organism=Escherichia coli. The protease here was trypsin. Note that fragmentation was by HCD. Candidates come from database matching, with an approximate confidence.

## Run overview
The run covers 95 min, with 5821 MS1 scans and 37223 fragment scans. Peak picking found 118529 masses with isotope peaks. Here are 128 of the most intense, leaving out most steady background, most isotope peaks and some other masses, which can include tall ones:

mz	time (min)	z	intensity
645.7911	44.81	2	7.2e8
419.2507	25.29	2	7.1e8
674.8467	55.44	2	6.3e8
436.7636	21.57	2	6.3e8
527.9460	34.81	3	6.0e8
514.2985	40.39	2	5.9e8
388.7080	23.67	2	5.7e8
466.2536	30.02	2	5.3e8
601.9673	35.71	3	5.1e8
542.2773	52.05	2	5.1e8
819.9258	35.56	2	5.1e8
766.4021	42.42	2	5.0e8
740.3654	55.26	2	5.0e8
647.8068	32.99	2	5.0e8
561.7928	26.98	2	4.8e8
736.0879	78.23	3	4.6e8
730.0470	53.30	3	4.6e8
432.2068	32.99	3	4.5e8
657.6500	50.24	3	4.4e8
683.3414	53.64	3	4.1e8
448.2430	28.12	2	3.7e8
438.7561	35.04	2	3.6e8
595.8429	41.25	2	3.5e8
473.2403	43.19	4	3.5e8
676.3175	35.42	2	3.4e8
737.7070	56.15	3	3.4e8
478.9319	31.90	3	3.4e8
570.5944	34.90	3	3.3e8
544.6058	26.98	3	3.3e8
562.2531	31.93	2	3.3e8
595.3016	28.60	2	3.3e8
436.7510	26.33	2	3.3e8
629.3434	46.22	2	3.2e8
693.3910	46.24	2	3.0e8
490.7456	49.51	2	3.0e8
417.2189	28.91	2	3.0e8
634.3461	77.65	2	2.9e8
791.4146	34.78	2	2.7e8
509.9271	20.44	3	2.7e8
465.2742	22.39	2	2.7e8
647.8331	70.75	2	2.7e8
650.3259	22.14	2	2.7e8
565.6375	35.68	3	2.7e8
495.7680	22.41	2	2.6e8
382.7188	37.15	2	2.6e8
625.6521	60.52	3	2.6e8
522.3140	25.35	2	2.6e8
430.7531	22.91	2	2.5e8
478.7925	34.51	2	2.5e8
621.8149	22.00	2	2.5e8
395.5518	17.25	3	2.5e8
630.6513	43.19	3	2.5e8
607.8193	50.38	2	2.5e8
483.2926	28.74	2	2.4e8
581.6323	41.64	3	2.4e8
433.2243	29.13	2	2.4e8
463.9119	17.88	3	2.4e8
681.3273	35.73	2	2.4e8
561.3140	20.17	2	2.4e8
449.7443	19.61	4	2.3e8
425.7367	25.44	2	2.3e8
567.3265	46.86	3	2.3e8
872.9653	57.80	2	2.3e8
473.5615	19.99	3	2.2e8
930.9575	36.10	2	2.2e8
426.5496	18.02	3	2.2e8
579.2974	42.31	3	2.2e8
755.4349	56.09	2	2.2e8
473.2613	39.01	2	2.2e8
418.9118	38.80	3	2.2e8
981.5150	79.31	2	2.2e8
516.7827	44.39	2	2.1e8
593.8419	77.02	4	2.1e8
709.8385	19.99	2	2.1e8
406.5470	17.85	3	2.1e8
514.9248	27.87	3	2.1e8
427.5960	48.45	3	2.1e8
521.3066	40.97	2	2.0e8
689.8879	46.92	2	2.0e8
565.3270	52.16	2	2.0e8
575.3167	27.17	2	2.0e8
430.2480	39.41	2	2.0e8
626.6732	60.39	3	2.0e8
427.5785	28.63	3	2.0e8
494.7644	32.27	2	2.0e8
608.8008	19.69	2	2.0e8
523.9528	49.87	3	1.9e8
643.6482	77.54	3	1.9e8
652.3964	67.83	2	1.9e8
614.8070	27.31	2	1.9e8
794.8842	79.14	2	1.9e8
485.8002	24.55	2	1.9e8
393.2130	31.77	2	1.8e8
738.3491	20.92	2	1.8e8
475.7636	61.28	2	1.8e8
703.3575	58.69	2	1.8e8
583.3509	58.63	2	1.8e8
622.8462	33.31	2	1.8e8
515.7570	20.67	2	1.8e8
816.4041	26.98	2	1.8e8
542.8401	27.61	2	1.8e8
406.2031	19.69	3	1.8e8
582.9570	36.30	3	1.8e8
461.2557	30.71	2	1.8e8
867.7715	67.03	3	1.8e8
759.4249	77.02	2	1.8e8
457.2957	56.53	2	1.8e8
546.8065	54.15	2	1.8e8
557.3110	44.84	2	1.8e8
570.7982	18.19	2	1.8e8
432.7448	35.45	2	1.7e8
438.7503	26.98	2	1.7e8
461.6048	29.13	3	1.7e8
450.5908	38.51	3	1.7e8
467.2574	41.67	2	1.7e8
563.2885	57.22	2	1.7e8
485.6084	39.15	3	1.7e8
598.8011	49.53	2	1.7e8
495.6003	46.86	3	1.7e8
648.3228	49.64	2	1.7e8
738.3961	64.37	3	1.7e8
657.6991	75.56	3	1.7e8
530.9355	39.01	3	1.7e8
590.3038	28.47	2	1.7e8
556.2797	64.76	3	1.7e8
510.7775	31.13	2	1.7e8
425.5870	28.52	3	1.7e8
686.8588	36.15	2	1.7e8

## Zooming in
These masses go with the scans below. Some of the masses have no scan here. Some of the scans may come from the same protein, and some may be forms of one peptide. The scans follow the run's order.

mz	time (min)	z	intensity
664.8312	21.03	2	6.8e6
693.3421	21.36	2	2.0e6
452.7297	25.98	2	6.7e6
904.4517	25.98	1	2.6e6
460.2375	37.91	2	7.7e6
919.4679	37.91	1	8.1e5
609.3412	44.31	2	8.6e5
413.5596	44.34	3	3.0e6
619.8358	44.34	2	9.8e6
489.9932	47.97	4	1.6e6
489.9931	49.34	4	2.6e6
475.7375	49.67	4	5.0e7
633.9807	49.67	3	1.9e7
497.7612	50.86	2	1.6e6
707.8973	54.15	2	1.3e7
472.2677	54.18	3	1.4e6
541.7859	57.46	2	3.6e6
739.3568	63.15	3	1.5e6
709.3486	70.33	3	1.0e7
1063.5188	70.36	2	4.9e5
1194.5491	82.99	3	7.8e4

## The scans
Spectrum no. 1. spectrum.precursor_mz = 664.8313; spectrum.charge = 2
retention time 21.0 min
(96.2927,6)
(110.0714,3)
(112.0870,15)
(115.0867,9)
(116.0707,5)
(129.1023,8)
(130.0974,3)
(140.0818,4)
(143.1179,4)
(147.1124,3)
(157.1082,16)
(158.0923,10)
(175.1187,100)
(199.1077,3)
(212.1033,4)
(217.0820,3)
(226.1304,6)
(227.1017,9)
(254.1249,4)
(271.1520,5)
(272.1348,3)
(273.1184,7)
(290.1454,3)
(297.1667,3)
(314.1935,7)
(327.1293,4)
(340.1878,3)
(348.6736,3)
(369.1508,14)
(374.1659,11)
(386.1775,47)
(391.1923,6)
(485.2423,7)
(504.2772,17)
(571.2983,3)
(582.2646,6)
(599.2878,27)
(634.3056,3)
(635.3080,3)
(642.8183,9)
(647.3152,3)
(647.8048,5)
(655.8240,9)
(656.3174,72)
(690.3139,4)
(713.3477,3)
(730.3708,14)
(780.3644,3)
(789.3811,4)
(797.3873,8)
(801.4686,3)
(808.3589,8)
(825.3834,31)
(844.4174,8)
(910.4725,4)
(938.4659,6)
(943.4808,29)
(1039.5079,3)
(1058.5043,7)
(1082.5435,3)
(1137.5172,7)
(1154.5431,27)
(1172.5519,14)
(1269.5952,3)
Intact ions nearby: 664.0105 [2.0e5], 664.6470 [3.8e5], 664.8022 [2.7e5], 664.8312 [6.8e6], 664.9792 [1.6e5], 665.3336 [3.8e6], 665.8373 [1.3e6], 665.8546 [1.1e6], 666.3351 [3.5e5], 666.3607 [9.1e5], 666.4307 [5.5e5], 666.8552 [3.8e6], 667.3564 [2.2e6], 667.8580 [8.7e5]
Assigned peaks:
112.09,immonium R-NH3
157.11,y1-H2O
158.09,y1-NH3
175.12,y1
199.11,internal PE-CO
212.10,internal NP
217.08,internal TD
227.10,internal PE
254.12,b2-NH3
271.15,b2
272.13,y2-H2O
273.12,y2-NH3
290.15,y2
340.19,internal PEI
348.67,b6++
369.15,b3-NH3
374.17,y3-NH3
386.18,b3
391.19,y3
485.24,b4
504.28,y4
582.26,b5-NH3
599.29,b5
655.82,parent-H2O++
656.32,parent-NH3++
713.35,y6-NH3
730.37,y6
797.39,a7
808.36,b7-NH3
825.38,b7
844.42,y7
910.47,a8
938.47,b8
943.48,y8
1039.51,b9
1058.50,y9
1137.52,b10-NH3
1154.54,b10
1172.55,y10
Peptide candidates:
1. RNDVNPEITDR, very high, 99%
Source protein: Lysine--tRNA ligase, heat inducible (lysU, P0A8N6) (or a close relative)

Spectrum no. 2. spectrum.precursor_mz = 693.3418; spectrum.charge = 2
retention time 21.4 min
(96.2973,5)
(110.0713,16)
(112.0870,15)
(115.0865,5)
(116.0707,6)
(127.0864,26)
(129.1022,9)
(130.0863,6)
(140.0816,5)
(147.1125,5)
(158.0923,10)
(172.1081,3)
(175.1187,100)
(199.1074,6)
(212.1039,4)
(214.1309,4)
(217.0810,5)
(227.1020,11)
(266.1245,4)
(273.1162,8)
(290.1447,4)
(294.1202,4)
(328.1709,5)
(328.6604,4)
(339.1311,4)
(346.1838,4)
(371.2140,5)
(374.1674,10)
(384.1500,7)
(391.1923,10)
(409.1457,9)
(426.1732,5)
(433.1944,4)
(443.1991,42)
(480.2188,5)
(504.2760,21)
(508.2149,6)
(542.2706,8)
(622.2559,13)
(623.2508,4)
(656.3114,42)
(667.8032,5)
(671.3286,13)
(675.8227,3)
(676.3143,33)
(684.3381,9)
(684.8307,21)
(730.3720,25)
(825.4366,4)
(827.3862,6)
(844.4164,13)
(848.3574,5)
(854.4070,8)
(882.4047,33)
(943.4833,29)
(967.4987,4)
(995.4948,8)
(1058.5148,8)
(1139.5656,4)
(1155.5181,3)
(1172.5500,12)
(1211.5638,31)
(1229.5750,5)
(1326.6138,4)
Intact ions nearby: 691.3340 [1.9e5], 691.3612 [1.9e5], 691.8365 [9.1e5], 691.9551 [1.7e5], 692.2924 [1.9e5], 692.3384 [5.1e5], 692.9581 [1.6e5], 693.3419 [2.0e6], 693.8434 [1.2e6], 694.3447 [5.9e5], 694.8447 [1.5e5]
Relative to scan 1, the neutral mass is about 57.02 Da heavier. Shared peaks include that scan's y2, y3, y4, y6, y7, y8, y9 and y10. Moved by the same mass: that scan's b2 to 328.17, b3 to 443.20, b4 to 542.27, b5 to 656.31, b7 to 882.40.
Assigned peaks:
112.09,immonium R-NH3
158.09,y1-NH3
175.12,y1
199.11,internal PE-CO
212.10,internal NP
214.13,b1
217.08,internal TD
227.10,internal PE
273.12,y2-NH3
290.14,y2
328.17,b2
328.66,b5++
374.17,y3-NH3
391.19,y3
426.17,b3-NH3
433.19,b7-NH3++
443.20,b3
504.28,y4
542.27,b4
656.31,b5
684.34,parent-H2O++
684.83,parent-NH3++
730.37,y6
827.39,y7-NH3
844.42,y7
854.41,a7
882.40,b7
943.48,y8
967.50,a8
995.49,b8
1058.51,y9
1155.52,y10-NH3
1172.55,y10
1211.56,b10
Peptide candidates:
1. [Carbamidomethyl]-RNDVNPEITDR, high, 90%
Source protein: Lysine--tRNA ligase, heat inducible (lysU, P0A8N6) (or a close relative)

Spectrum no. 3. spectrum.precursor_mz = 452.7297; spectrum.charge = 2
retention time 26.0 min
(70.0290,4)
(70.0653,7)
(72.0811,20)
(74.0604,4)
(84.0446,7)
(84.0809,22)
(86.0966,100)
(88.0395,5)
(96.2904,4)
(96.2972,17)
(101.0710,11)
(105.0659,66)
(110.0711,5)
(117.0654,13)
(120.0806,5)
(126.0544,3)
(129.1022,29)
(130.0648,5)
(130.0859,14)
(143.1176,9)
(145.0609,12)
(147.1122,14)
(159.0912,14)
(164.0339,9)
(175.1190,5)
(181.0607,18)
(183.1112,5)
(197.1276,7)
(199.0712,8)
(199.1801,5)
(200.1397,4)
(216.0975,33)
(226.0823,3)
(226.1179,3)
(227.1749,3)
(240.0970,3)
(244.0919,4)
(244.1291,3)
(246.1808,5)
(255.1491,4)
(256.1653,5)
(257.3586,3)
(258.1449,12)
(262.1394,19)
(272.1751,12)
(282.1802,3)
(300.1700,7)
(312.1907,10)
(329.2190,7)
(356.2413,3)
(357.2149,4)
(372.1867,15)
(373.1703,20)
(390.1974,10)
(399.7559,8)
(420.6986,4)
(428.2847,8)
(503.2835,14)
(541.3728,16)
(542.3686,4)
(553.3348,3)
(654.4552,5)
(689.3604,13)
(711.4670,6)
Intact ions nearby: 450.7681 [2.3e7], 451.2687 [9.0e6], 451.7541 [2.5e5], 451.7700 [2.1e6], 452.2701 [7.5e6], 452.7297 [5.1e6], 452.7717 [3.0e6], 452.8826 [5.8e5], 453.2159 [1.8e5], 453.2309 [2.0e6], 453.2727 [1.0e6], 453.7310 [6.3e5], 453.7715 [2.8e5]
Assigned peaks:
84.04,immonium Q-NH3
84.08,immonium K-NH3
86.10,immonium L/I
88.04,immonium D
101.07,immonium Q
129.10,y1-H2O
130.09,y1-NH3
147.11,y1
159.09,immonium W
199.07,b2-NH3
216.10,b2
244.13,y2-H2O
262.14,y2
372.19,y3-H2O
373.17,y3-NH3
390.20,y3
503.28,y4
689.36,y5
Peptide candidates:
1. SQWLQDK, very high, 99%
Source protein: Class B acid phosphatase (aphA, P0AE22)

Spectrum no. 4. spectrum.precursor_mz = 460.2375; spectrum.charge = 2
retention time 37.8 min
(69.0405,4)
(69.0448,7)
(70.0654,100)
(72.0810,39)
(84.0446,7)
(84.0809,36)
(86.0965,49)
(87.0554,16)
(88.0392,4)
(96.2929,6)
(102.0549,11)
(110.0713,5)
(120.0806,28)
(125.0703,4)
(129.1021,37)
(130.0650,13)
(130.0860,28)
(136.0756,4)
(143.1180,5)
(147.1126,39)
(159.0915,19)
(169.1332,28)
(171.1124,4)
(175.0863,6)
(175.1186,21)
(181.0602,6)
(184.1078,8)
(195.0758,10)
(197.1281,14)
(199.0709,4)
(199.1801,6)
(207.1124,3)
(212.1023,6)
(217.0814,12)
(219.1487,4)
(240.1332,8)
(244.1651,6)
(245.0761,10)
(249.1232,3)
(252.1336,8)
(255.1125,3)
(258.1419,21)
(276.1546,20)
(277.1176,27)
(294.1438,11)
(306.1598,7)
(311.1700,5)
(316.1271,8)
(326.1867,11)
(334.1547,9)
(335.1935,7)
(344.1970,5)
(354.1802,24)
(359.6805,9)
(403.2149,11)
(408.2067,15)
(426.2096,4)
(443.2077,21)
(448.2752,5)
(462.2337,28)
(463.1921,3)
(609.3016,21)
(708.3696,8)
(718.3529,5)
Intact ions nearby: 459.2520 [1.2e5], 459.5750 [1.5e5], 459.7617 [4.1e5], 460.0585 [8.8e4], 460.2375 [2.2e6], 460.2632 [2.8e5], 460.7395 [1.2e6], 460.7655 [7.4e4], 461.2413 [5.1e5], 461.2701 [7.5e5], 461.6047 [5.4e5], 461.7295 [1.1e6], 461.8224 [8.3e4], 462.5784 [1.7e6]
Assigned peaks:
70.07,immonium P
72.08,immonium V
84.04,immonium E-H2O
84.08,immonium K-NH3
87.06,a1
102.05,immonium E
120.08,immonium F
129.10,y1-H2O
130.09,y1-NH3
147.11,y1
159.09,immonium W
169.13,internal PV-CO
184.11,a2
195.08,b2-NH3
197.13,internal PV
212.10,b2
258.14,y2-H2O
276.15,y2
294.14,b3-NH3
306.16,internal FW-CO
311.17,b3
316.13,internal WE
334.15,internal FW
344.20,internal PVF
403.21,y6++
462.23,y3
609.30,y4
708.37,y5
Peptide candidates:
1. NPVFWEK, very high, 99%
Source protein: Class B acid phosphatase (aphA, P0AE22)

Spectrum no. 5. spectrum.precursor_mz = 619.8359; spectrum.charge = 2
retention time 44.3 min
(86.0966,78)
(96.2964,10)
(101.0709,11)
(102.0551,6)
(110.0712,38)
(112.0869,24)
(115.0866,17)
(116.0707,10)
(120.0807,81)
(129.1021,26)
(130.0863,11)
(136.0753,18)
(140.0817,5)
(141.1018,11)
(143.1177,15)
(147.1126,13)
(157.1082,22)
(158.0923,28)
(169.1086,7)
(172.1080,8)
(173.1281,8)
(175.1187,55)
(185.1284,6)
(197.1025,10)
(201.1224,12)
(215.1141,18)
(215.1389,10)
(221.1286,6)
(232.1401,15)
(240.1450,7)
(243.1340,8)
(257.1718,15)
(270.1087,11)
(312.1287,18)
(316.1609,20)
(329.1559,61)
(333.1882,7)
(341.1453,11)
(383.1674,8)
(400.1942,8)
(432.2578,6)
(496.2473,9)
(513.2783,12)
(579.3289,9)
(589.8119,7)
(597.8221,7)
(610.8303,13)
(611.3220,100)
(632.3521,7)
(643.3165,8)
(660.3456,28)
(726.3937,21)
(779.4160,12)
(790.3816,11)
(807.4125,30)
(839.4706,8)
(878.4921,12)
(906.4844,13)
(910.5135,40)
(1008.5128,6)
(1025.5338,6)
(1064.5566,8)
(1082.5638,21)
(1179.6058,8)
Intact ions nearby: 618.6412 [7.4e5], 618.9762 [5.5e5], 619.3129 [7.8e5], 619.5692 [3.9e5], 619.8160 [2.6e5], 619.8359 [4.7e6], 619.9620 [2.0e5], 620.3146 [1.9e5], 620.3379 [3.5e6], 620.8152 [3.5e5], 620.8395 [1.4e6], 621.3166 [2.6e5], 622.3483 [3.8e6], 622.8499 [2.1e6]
Assigned peaks:
86.10,immonium L/I
112.09,immonium R-NH3
120.08,immonium F
157.11,y1-H2O
158.09,y1-NH3
173.13,internal VT-CO
175.12,y1
185.13,internal AI
197.10,b2-NH3
201.12,internal VT
215.11,y2-NH3
232.14,y2
312.13,b3-NH3
316.16,y3-NH3
329.16,b3
333.19,y3
383.17,b4-NH3
400.19,b4
432.26,y4
496.25,b5-NH3
513.28,b5
579.33,y5
610.83,parent-H2O++
611.32,parent-NH3++
632.35,a6
643.32,b6-NH3
660.35,b6
726.39,y6
779.42,a7
790.38,b7-NH3
807.41,b7
839.47,y7
878.49,a8
906.48,b8
910.51,y8
1008.51,y9-NH3
1025.53,y9
1064.56,b10
1082.56,y10
Peptide candidates:
1. RGDAIFFVTGR, very high, 99%
Source protein: Class B acid phosphatase (aphA, P0AE22)

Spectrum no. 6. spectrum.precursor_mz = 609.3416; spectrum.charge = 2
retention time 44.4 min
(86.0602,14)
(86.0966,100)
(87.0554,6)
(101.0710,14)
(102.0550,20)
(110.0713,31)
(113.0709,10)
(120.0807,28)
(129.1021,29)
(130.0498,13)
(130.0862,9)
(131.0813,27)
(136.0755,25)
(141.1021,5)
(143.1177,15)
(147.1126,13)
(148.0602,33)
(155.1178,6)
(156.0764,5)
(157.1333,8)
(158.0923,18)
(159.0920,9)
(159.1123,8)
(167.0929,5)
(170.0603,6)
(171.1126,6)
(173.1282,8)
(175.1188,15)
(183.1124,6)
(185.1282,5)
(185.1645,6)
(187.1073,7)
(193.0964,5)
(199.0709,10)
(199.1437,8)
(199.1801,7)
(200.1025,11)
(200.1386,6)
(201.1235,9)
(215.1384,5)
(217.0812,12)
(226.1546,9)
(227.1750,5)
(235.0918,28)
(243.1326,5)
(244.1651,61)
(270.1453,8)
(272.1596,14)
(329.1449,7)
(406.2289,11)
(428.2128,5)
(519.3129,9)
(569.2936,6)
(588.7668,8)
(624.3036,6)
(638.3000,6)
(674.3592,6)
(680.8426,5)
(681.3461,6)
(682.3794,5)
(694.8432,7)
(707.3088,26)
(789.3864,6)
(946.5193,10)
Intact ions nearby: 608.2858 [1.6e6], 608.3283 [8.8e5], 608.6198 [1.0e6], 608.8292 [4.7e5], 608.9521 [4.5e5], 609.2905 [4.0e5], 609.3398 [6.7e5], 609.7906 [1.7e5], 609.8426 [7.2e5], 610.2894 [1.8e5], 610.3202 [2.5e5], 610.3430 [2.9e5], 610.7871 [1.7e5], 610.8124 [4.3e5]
Assigned peaks:
86.10,immonium L/I
101.07,immonium Q
102.06,immonium E
129.10,y1-H2O
130.09,y1-NH3
131.08,a1
147.11,y1
244.17,a2
272.16,b2
329.14,internal AQE
406.23,y4
428.21,internal AQEV
519.31,y5
946.52,y9
Peptide candidates:
1. [Carbamidomethyl]-TLAQEVLGTTK, very low, 25%
Source protein: Lysine--tRNA ligase, heat inducible (lysU, P0A8N6), if the peptide is right

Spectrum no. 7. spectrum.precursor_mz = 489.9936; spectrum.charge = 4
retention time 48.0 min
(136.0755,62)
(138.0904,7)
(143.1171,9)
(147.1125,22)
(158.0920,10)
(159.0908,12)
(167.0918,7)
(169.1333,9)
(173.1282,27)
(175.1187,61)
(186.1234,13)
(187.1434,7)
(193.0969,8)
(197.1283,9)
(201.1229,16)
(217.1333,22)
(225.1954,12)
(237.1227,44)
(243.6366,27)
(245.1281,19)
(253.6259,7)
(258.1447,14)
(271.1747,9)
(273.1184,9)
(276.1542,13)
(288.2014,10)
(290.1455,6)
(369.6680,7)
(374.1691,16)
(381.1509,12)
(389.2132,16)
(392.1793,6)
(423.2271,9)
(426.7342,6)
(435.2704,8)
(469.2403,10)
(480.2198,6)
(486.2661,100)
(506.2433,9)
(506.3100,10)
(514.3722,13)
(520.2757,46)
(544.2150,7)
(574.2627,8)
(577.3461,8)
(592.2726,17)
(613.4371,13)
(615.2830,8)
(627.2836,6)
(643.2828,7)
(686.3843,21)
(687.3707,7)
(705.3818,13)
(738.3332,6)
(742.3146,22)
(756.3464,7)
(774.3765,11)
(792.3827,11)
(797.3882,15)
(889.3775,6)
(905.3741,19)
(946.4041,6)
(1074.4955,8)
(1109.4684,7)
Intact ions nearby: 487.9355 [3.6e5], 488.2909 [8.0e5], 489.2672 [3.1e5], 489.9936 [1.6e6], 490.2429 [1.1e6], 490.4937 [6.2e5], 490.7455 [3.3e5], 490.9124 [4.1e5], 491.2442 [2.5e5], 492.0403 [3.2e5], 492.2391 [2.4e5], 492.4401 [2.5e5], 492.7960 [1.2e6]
Assigned peaks:
136.08,immonium Y
147.11,y1
173.13,a2
201.12,b2
258.14,y2-H2O
276.15,y2
374.17,internal PFE
381.15,internal GEH[Carbamidomethyl]
423.23,y3
426.73,y7++
480.22,internal GEH[Carbamidomethyl]V
520.28,y4
544.22,internal YGEH[Carbamidomethyl]
797.39,y13++
Peptide candidates:
1. VTYGEH[Carbamidomethyl]VFDFGKPFEK, low, 60%
2. VTYGEHVFD[Carbamidomethyl]FGKPFEK, very low, 5%
3. VTYGE[Carbamidomethyl]HVFDFGKPFEK, very low, 5%
Source protein: Lysine--tRNA ligase, heat inducible (lysU, P0A8N6), if the peptide is right

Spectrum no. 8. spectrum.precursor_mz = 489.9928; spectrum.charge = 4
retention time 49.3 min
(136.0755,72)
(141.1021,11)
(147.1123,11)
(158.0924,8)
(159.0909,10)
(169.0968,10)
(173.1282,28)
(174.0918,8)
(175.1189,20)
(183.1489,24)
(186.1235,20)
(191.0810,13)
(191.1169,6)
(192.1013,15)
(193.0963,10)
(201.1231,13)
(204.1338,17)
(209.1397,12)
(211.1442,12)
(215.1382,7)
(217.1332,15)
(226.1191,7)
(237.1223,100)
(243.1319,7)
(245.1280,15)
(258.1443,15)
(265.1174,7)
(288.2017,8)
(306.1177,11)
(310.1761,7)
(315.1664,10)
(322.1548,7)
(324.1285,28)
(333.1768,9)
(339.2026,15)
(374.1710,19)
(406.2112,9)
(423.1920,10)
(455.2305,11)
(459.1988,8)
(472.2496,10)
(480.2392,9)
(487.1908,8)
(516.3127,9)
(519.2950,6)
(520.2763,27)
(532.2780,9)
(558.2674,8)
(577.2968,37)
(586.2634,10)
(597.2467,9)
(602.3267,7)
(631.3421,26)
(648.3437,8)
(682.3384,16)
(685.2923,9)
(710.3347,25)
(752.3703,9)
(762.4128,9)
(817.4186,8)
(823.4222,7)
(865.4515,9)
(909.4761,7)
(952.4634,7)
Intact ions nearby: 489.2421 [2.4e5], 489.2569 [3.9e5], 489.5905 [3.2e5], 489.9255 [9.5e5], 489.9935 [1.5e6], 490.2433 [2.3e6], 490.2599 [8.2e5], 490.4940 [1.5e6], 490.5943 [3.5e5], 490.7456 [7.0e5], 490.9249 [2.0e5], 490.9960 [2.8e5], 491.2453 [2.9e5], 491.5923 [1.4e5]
Assigned peaks:
136.08,immonium Y
173.13,a2
186.12,y1-H2O
201.12,b2
204.13,y1
306.12,internal GEH-H2O
315.17,y2-H2O
324.13,internal GEH
333.18,y2
374.17,internal PFE
480.24,y3
487.19,internal YGEH
577.30,y4
762.41,y6
909.48,y7
Peptide candidates:
1. VTYGEHVFDFGKPFEK[Carbamidomethyl], very low, 25%
2. VTYGEHVFDFGKPFE[Carbamidomethyl]K, very low, 15%
Source protein: Lysine--tRNA ligase, heat inducible (lysU, P0A8N6), if the peptide is right

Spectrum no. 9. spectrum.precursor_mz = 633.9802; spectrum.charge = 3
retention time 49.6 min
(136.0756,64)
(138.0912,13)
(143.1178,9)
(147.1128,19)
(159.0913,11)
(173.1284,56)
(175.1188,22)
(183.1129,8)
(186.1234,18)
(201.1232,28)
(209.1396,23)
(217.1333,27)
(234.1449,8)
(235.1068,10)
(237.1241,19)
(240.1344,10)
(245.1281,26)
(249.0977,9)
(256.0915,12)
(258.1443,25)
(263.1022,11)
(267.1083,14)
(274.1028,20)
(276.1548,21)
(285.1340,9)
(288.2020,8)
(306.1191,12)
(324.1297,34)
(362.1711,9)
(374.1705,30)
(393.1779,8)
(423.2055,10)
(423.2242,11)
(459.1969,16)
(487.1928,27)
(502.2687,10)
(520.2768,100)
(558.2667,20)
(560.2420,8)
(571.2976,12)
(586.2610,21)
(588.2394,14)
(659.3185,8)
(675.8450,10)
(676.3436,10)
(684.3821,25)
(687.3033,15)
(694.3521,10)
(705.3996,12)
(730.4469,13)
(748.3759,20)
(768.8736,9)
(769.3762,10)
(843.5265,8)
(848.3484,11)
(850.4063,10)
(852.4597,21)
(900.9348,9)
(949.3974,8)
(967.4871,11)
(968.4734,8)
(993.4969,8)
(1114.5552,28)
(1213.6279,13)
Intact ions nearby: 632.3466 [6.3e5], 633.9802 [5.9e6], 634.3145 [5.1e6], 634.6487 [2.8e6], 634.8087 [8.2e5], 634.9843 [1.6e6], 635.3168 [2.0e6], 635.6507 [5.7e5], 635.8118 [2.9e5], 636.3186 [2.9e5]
Assigned peaks:
136.08,immonium Y
147.11,y1
173.13,a2
183.11,b2-H2O
186.12,internal GK
201.12,b2
217.13,internal PF-CO
235.11,internal FD-CO
245.13,internal PF
249.10,internal EH-H2O
258.14,y2-H2O
263.10,internal FD
267.11,internal EH
276.15,y2
306.12,internal GEH-H2O
324.13,internal GEH
362.17,internal VFD
374.17,internal PFE
423.22,y3
487.19,internal YGEH
502.27,y4-H2O
520.28,y4
659.32,a6
675.85,y11++
676.34,y11++ M+1
687.30,b6
705.40,y6
768.87,y13++
769.38,y13++ M+1
850.41,y14++
852.46,y7
900.93,y15++
967.49,y8
1114.56,y9
1213.63,y10
Peptide candidates:
1. VTYGEHVFDFGKPFEK, very high, 99%
Source protein: Lysine--tRNA ligase, heat inducible (lysU, P0A8N6)

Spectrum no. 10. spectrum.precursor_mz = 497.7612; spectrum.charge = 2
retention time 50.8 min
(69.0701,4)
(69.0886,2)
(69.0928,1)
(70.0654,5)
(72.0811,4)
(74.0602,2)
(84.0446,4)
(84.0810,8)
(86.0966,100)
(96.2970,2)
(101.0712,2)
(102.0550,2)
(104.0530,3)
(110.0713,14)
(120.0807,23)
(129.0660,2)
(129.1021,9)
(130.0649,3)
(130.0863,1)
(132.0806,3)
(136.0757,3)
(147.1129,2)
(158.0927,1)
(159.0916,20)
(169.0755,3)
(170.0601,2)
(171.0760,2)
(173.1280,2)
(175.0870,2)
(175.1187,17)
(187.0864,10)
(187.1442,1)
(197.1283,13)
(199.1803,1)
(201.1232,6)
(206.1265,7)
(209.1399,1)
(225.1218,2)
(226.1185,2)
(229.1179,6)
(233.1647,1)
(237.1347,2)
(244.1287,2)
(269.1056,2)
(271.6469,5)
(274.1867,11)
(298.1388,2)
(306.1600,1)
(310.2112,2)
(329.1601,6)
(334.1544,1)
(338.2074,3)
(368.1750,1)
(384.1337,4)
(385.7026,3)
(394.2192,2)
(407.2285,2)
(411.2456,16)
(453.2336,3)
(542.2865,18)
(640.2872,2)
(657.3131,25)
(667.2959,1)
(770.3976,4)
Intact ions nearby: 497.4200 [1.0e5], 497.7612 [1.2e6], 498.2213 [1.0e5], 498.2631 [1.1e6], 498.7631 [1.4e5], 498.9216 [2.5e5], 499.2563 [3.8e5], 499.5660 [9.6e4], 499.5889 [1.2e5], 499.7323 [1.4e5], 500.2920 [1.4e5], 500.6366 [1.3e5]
Assigned peaks:
72.08,immonium V
84.04,a1
86.10,immonium L/I
101.07,immonium Q
104.05,immonium M
110.07,immonium H
158.09,y1-NH3
175.12,y1
197.13,a2
201.12,internal ID-CO
209.14,internal HV-CO
225.12,b2
229.12,internal ID
237.13,internal HV
269.11,internal MH
271.65,y4++
274.19,y2
310.21,a3
329.16,y5++
338.21,b3
368.18,internal MHV
384.13,internal DMH
385.70,y6++
394.22,y3-NH3
411.25,y3
453.23,b4
542.29,y4
640.29,y5-NH3
657.31,y5
770.40,y6
Peptide candidates:
1. [Gln->pyro-Glu]-QLIDMHVR, very high, 99%
Source protein: Class B acid phosphatase (aphA, P0AE22)

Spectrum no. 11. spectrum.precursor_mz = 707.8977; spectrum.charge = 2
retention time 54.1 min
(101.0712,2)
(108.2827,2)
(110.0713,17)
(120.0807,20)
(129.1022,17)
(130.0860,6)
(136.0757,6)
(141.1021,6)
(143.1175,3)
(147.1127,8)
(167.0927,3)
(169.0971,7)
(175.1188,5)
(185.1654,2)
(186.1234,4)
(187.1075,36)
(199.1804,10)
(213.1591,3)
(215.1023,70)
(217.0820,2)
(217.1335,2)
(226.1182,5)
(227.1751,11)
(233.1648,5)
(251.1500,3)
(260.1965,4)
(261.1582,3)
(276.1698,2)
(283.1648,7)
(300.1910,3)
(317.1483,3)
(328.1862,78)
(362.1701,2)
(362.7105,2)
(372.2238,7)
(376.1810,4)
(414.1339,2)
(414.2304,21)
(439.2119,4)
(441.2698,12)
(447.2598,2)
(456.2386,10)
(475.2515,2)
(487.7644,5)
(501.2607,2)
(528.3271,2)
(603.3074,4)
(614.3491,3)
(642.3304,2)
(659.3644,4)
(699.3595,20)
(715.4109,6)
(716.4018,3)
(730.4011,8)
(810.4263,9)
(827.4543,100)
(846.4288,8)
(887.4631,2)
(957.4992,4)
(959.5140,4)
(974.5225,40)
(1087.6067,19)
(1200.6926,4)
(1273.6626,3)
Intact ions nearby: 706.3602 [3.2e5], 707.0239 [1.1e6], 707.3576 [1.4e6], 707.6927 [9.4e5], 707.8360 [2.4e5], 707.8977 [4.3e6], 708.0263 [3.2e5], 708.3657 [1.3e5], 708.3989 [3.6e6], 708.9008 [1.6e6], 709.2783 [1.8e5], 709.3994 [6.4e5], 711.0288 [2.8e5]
Assigned peaks:
101.07,immonium Q
120.08,immonium F
129.10,y1-H2O
130.09,y1-NH3
141.10,internal PA-CO
147.11,y1
169.10,internal PA
185.17,internal VI-CO
187.11,a2
199.18,internal IL-CO
213.16,internal VI
215.10,b2
226.12,internal PQ
227.18,internal IL
233.16,internal LF-CO
261.16,internal LF
300.19,a3
328.19,b3
372.22,y3
414.23,y7++
441.27,b4
456.24,internal PAMR
487.76,y8++
528.33,y4
659.36,y5
730.40,y6
810.43,y7-NH3
827.45,y7
887.46,b8
957.50,y8-NH3
974.52,y8
1087.61,y9
1200.69,y10
Peptide candidates:
1. DVILFPAMRPQK, very high, 99%
Source protein: Lysine--tRNA ligase, heat inducible (lysU, P0A8N6)

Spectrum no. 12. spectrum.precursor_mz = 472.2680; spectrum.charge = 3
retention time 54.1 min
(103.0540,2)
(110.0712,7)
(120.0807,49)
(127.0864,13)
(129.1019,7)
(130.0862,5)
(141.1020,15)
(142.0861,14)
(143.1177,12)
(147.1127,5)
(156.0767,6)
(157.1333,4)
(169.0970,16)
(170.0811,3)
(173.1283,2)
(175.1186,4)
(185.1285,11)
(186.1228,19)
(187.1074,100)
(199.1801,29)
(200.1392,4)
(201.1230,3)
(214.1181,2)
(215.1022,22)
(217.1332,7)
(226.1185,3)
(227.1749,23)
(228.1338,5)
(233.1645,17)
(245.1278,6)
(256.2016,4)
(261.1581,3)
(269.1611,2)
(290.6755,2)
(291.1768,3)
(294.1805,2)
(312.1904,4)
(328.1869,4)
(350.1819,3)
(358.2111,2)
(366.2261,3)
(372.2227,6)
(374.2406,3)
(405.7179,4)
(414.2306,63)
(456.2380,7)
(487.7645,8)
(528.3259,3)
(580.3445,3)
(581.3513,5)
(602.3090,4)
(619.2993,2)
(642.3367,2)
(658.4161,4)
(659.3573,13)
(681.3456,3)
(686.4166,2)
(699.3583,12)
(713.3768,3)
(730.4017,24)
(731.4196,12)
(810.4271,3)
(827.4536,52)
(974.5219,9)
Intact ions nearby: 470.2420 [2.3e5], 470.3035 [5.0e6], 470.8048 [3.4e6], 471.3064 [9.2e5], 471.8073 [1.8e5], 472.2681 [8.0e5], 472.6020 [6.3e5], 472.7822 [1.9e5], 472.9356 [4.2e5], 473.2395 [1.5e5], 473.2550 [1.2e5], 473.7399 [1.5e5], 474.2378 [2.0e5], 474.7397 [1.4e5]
Same neutral mass as scan 11, at another charge and at about the same time. Shared peaks include scan 11's y1, y3, y4, y6, y7, y7++, y8 and y8++.
Assigned peaks:
120.08,immonium F
129.10,y1-H2O
130.09,y1-NH3
141.10,internal PA-CO
147.11,y1
169.10,internal PA
187.11,a2
199.18,internal IL-CO
215.10,b2
217.13,internal FP-CO
226.12,internal PQ
227.17,internal IL
233.16,internal LF-CO
245.13,internal FP
261.16,internal LF
328.19,b3
358.21,internal LFP
372.22,y3
374.24,internal ILF
405.72,y7-NH3++
414.23,y7++
456.24,internal PAMR
487.76,y8++
528.33,y4
642.34,y5-NH3
681.35,internal PAMRPQ
713.38,y6-NH3
730.40,y6
810.43,y7-NH3
827.45,y7
974.52,y8
Peptide candidates:
1. DVILFPAMRPQK, very high, 99%
Source protein: Lysine--tRNA ligase, heat inducible (lysU, P0A8N6)

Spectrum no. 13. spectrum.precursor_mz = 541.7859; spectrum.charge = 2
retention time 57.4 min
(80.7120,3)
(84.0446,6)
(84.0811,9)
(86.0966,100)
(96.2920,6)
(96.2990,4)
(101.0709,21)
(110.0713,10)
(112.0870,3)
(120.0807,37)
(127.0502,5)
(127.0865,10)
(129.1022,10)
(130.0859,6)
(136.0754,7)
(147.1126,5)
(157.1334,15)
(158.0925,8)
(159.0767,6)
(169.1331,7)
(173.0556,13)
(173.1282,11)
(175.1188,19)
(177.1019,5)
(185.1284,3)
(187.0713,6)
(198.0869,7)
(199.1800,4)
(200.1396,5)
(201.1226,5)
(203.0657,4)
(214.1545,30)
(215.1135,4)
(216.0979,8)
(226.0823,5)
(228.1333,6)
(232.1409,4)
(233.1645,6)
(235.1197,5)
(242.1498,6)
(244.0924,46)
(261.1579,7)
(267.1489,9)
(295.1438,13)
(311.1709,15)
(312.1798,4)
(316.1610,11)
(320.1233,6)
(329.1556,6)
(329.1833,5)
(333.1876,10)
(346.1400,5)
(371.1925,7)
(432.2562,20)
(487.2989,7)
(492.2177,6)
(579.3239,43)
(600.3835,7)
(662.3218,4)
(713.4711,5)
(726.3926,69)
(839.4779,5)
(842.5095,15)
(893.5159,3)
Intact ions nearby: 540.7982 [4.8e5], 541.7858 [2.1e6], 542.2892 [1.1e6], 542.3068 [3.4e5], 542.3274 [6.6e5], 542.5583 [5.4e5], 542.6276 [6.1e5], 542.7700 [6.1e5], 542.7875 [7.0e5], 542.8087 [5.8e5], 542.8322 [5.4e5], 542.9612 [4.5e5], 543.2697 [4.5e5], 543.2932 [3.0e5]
Compared with scan 5, this peptide measures about 156.10 Da lighter. Recurring here: that scan's y1, y2, y3, y4, y5, y6 and y7. Shifted by that mass: that scan's b3 to 173.06 (b2 here), b4 to 244.09 (b3 here).
Assigned peaks:
86.10,immonium L/I
112.09,immonium R-NH3
120.08,immonium F
157.13,internal AI-CO
158.09,y1-NH3
159.08,internal TG
173.06,b2
173.13,internal VT-CO
175.12,y1
185.13,internal AI
187.07,internal DA
201.12,internal VT
215.11,y2-NH3
216.10,a3
226.08,b3-H2O
232.14,y2
233.16,internal IF-CO
244.09,b3
261.16,internal IF
267.15,internal FF-CO
295.14,internal FF
316.16,y3-NH3
333.19,y3
432.26,y4
579.32,y5
726.39,y6
839.48,y7
Peptide candidates:
1. GDAIFFVTGR, very high, 99%
Source protein: Class B acid phosphatase (aphA, P0AE22)

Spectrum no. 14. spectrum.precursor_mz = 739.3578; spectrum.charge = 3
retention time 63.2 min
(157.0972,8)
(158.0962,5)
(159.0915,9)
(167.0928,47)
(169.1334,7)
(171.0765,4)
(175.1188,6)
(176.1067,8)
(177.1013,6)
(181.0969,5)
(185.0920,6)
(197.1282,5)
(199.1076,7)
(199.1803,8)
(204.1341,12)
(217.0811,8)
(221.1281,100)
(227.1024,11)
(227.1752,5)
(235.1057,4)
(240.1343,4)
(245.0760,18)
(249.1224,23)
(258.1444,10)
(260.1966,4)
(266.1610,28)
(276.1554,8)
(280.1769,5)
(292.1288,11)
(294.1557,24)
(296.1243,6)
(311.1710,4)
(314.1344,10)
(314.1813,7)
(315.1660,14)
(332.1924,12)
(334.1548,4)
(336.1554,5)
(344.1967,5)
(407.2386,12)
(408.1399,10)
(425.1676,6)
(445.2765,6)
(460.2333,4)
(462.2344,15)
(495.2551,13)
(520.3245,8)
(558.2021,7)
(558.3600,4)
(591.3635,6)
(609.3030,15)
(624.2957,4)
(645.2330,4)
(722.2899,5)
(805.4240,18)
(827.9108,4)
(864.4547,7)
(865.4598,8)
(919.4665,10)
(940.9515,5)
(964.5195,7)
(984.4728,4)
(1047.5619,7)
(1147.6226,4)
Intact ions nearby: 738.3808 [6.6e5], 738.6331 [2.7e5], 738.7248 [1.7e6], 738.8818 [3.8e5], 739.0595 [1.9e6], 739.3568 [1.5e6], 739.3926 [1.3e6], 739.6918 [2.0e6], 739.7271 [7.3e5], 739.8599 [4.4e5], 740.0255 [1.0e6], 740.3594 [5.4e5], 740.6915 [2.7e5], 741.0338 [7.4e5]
Relative to scan 4, this peptide measures about 1296.59 Da heavier. Shared peaks include scan 4's y2, y3 and y4.
Assigned peaks:
159.09,immonium W
221.13,a2
249.12,b2
258.14,y2-H2O
276.16,y2
296.12,internal SPE-H2O
311.17,internal NPV
314.13,internal SPE
336.16,b3
344.20,internal PVF
408.14,internal EDY
460.23,y7++
462.23,y3
558.20,internal PESED
609.30,y4
805.42,y6
827.91,y13++
919.47,y7
940.95,y15++
984.47,y16++
1047.56,y8
Peptide candidates:
1. TFSPESEDYLKNPVFWEK, very high, 99%
Source protein: Class B acid phosphatase (aphA, P0AE22)

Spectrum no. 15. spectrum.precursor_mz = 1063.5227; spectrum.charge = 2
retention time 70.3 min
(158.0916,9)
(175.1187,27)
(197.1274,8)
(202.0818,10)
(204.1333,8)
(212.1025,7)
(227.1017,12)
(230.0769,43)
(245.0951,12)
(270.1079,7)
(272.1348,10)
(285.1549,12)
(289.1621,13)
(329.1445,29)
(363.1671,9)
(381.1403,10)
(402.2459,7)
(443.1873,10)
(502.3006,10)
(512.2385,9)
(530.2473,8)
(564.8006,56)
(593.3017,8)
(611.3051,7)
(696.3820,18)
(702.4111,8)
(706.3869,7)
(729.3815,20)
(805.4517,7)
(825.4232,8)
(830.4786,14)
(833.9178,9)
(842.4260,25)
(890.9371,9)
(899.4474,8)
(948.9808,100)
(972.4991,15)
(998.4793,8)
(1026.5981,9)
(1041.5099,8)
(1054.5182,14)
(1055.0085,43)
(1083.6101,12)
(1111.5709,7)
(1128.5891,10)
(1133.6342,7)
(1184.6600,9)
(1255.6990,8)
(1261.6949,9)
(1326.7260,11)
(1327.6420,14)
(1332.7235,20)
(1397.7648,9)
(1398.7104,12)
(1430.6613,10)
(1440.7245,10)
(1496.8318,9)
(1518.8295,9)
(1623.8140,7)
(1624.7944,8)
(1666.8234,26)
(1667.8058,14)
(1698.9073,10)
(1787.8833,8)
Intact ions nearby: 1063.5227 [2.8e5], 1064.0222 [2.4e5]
Assigned peaks:
158.09,y1-NH3
175.12,y1
202.08,a2
212.10,internal NP
227.10,internal PE
230.08,b2
272.13,y3-NH3
289.16,y3
329.14,b3
402.25,y4
443.19,b4
564.80,y9++
696.38,y6
729.38,y12++
825.42,y7
833.92,y14-NH3++
842.43,y14++
890.94,y15-NH3++
899.45,y15++
948.98,y16++
972.50,y8
1054.52,parent-H2O++
1055.01,parent-NH3++
1111.57,y9-NH3
1128.59,y9
1327.64,y11-NH3
1430.66,b12
1440.72,y12-NH3
1666.82,y14-NH3
Peptide candidates:
1. NDVNPEITDRFEFFIGGR, very high, 99%
Source protein: Lysine--tRNA ligase, heat inducible (lysU, P0A8N6) (or a close relative)

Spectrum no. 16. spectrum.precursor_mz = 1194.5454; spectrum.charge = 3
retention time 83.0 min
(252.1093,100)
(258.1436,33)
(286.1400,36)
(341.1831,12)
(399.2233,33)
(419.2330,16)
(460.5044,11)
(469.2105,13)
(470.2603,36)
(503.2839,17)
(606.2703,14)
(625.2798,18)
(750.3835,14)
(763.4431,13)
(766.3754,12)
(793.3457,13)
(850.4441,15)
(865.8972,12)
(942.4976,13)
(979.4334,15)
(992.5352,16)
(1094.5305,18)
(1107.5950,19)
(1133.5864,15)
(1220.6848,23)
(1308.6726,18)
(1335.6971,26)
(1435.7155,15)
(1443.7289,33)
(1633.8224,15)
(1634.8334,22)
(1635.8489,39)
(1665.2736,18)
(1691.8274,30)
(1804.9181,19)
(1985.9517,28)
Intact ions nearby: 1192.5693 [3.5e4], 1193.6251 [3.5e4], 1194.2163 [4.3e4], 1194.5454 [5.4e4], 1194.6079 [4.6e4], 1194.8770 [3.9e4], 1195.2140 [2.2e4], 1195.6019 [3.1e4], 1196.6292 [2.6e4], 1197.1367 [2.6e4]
Assigned peaks:
252.11,b2
625.28,b5
1107.60,y9
1220.68,y10
1335.70,y11
1635.85,y13
Peptide candidates:
1. HNPEFTMMELYMAYADYHDLIELTESLFR with an M+2 precursor, low, 60%
Source protein: Lysine--tRNA ligase, heat inducible (lysU, P0A8N6), if the peptide is right

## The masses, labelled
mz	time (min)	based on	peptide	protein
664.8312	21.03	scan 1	RNDVNPEITDR	lysU (or a close relative)
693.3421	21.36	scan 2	[Carbamidomethyl]-RNDVNPEITDR	lysU (or a close relative)
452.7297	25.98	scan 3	SQWLQDK	aphA
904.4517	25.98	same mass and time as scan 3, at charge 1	SQWLQDK	aphA
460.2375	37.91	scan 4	NPVFWEK	aphA
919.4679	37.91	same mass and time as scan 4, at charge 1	NPVFWEK	aphA
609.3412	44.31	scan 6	[Carbamidomethyl]-TLAQEVLGTTK (only a guess)	lysU, if the peptide is right
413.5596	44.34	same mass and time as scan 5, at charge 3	RGDAIFFVTGR	aphA
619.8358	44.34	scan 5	RGDAIFFVTGR	aphA
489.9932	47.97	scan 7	VTYGEH[Carbamidomethyl]VFDFGKPFEK (uncertain)	lysU, if the peptide is right
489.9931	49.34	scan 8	VTYGEHVFDFGKPFEK[Carbamidomethyl] (only a guess)	lysU, if the peptide is right
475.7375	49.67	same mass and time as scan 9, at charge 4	VTYGEHVFDFGKPFEK	lysU
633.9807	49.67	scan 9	VTYGEHVFDFGKPFEK	lysU
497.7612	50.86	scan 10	[Gln->pyro-Glu]-QLIDMHVR	aphA
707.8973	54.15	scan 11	DVILFPAMRPQK	lysU
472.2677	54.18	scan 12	DVILFPAMRPQK	lysU
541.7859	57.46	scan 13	GDAIFFVTGR	aphA
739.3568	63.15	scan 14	TFSPESEDYLKNPVFWEK	aphA
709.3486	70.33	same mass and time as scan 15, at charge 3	NDVNPEITDRFEFFIGGR	lysU (or a close relative)
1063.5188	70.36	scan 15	NDVNPEITDRFEFFIGGR	lysU (or a close relative)
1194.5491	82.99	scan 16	HNPEFTMMELYMAYADYHDLIELTESLFR with an M+2 precursor (uncertain)	lysU, if the peptide is right

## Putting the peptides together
- Scans 1, 2, 9, 11, 12 and 15: 4 peptides of Lysine--tRNA ligase, heat inducible (lysU, P0A8N6). These scans cover residues 311-326, 403-421 and 494-505 of its 505 residues. 2 of the peptides could also come from a close relative. Scans 6, 7, 8 and 16 may belong here too.
- Scans 3, 4, 5, 10, 13 and 14: 6 peptides of Class B acid phosphatase (aphA, P0AE22). These scans cover residues 87-104, 121-139 and 178-184 of its 237 residues.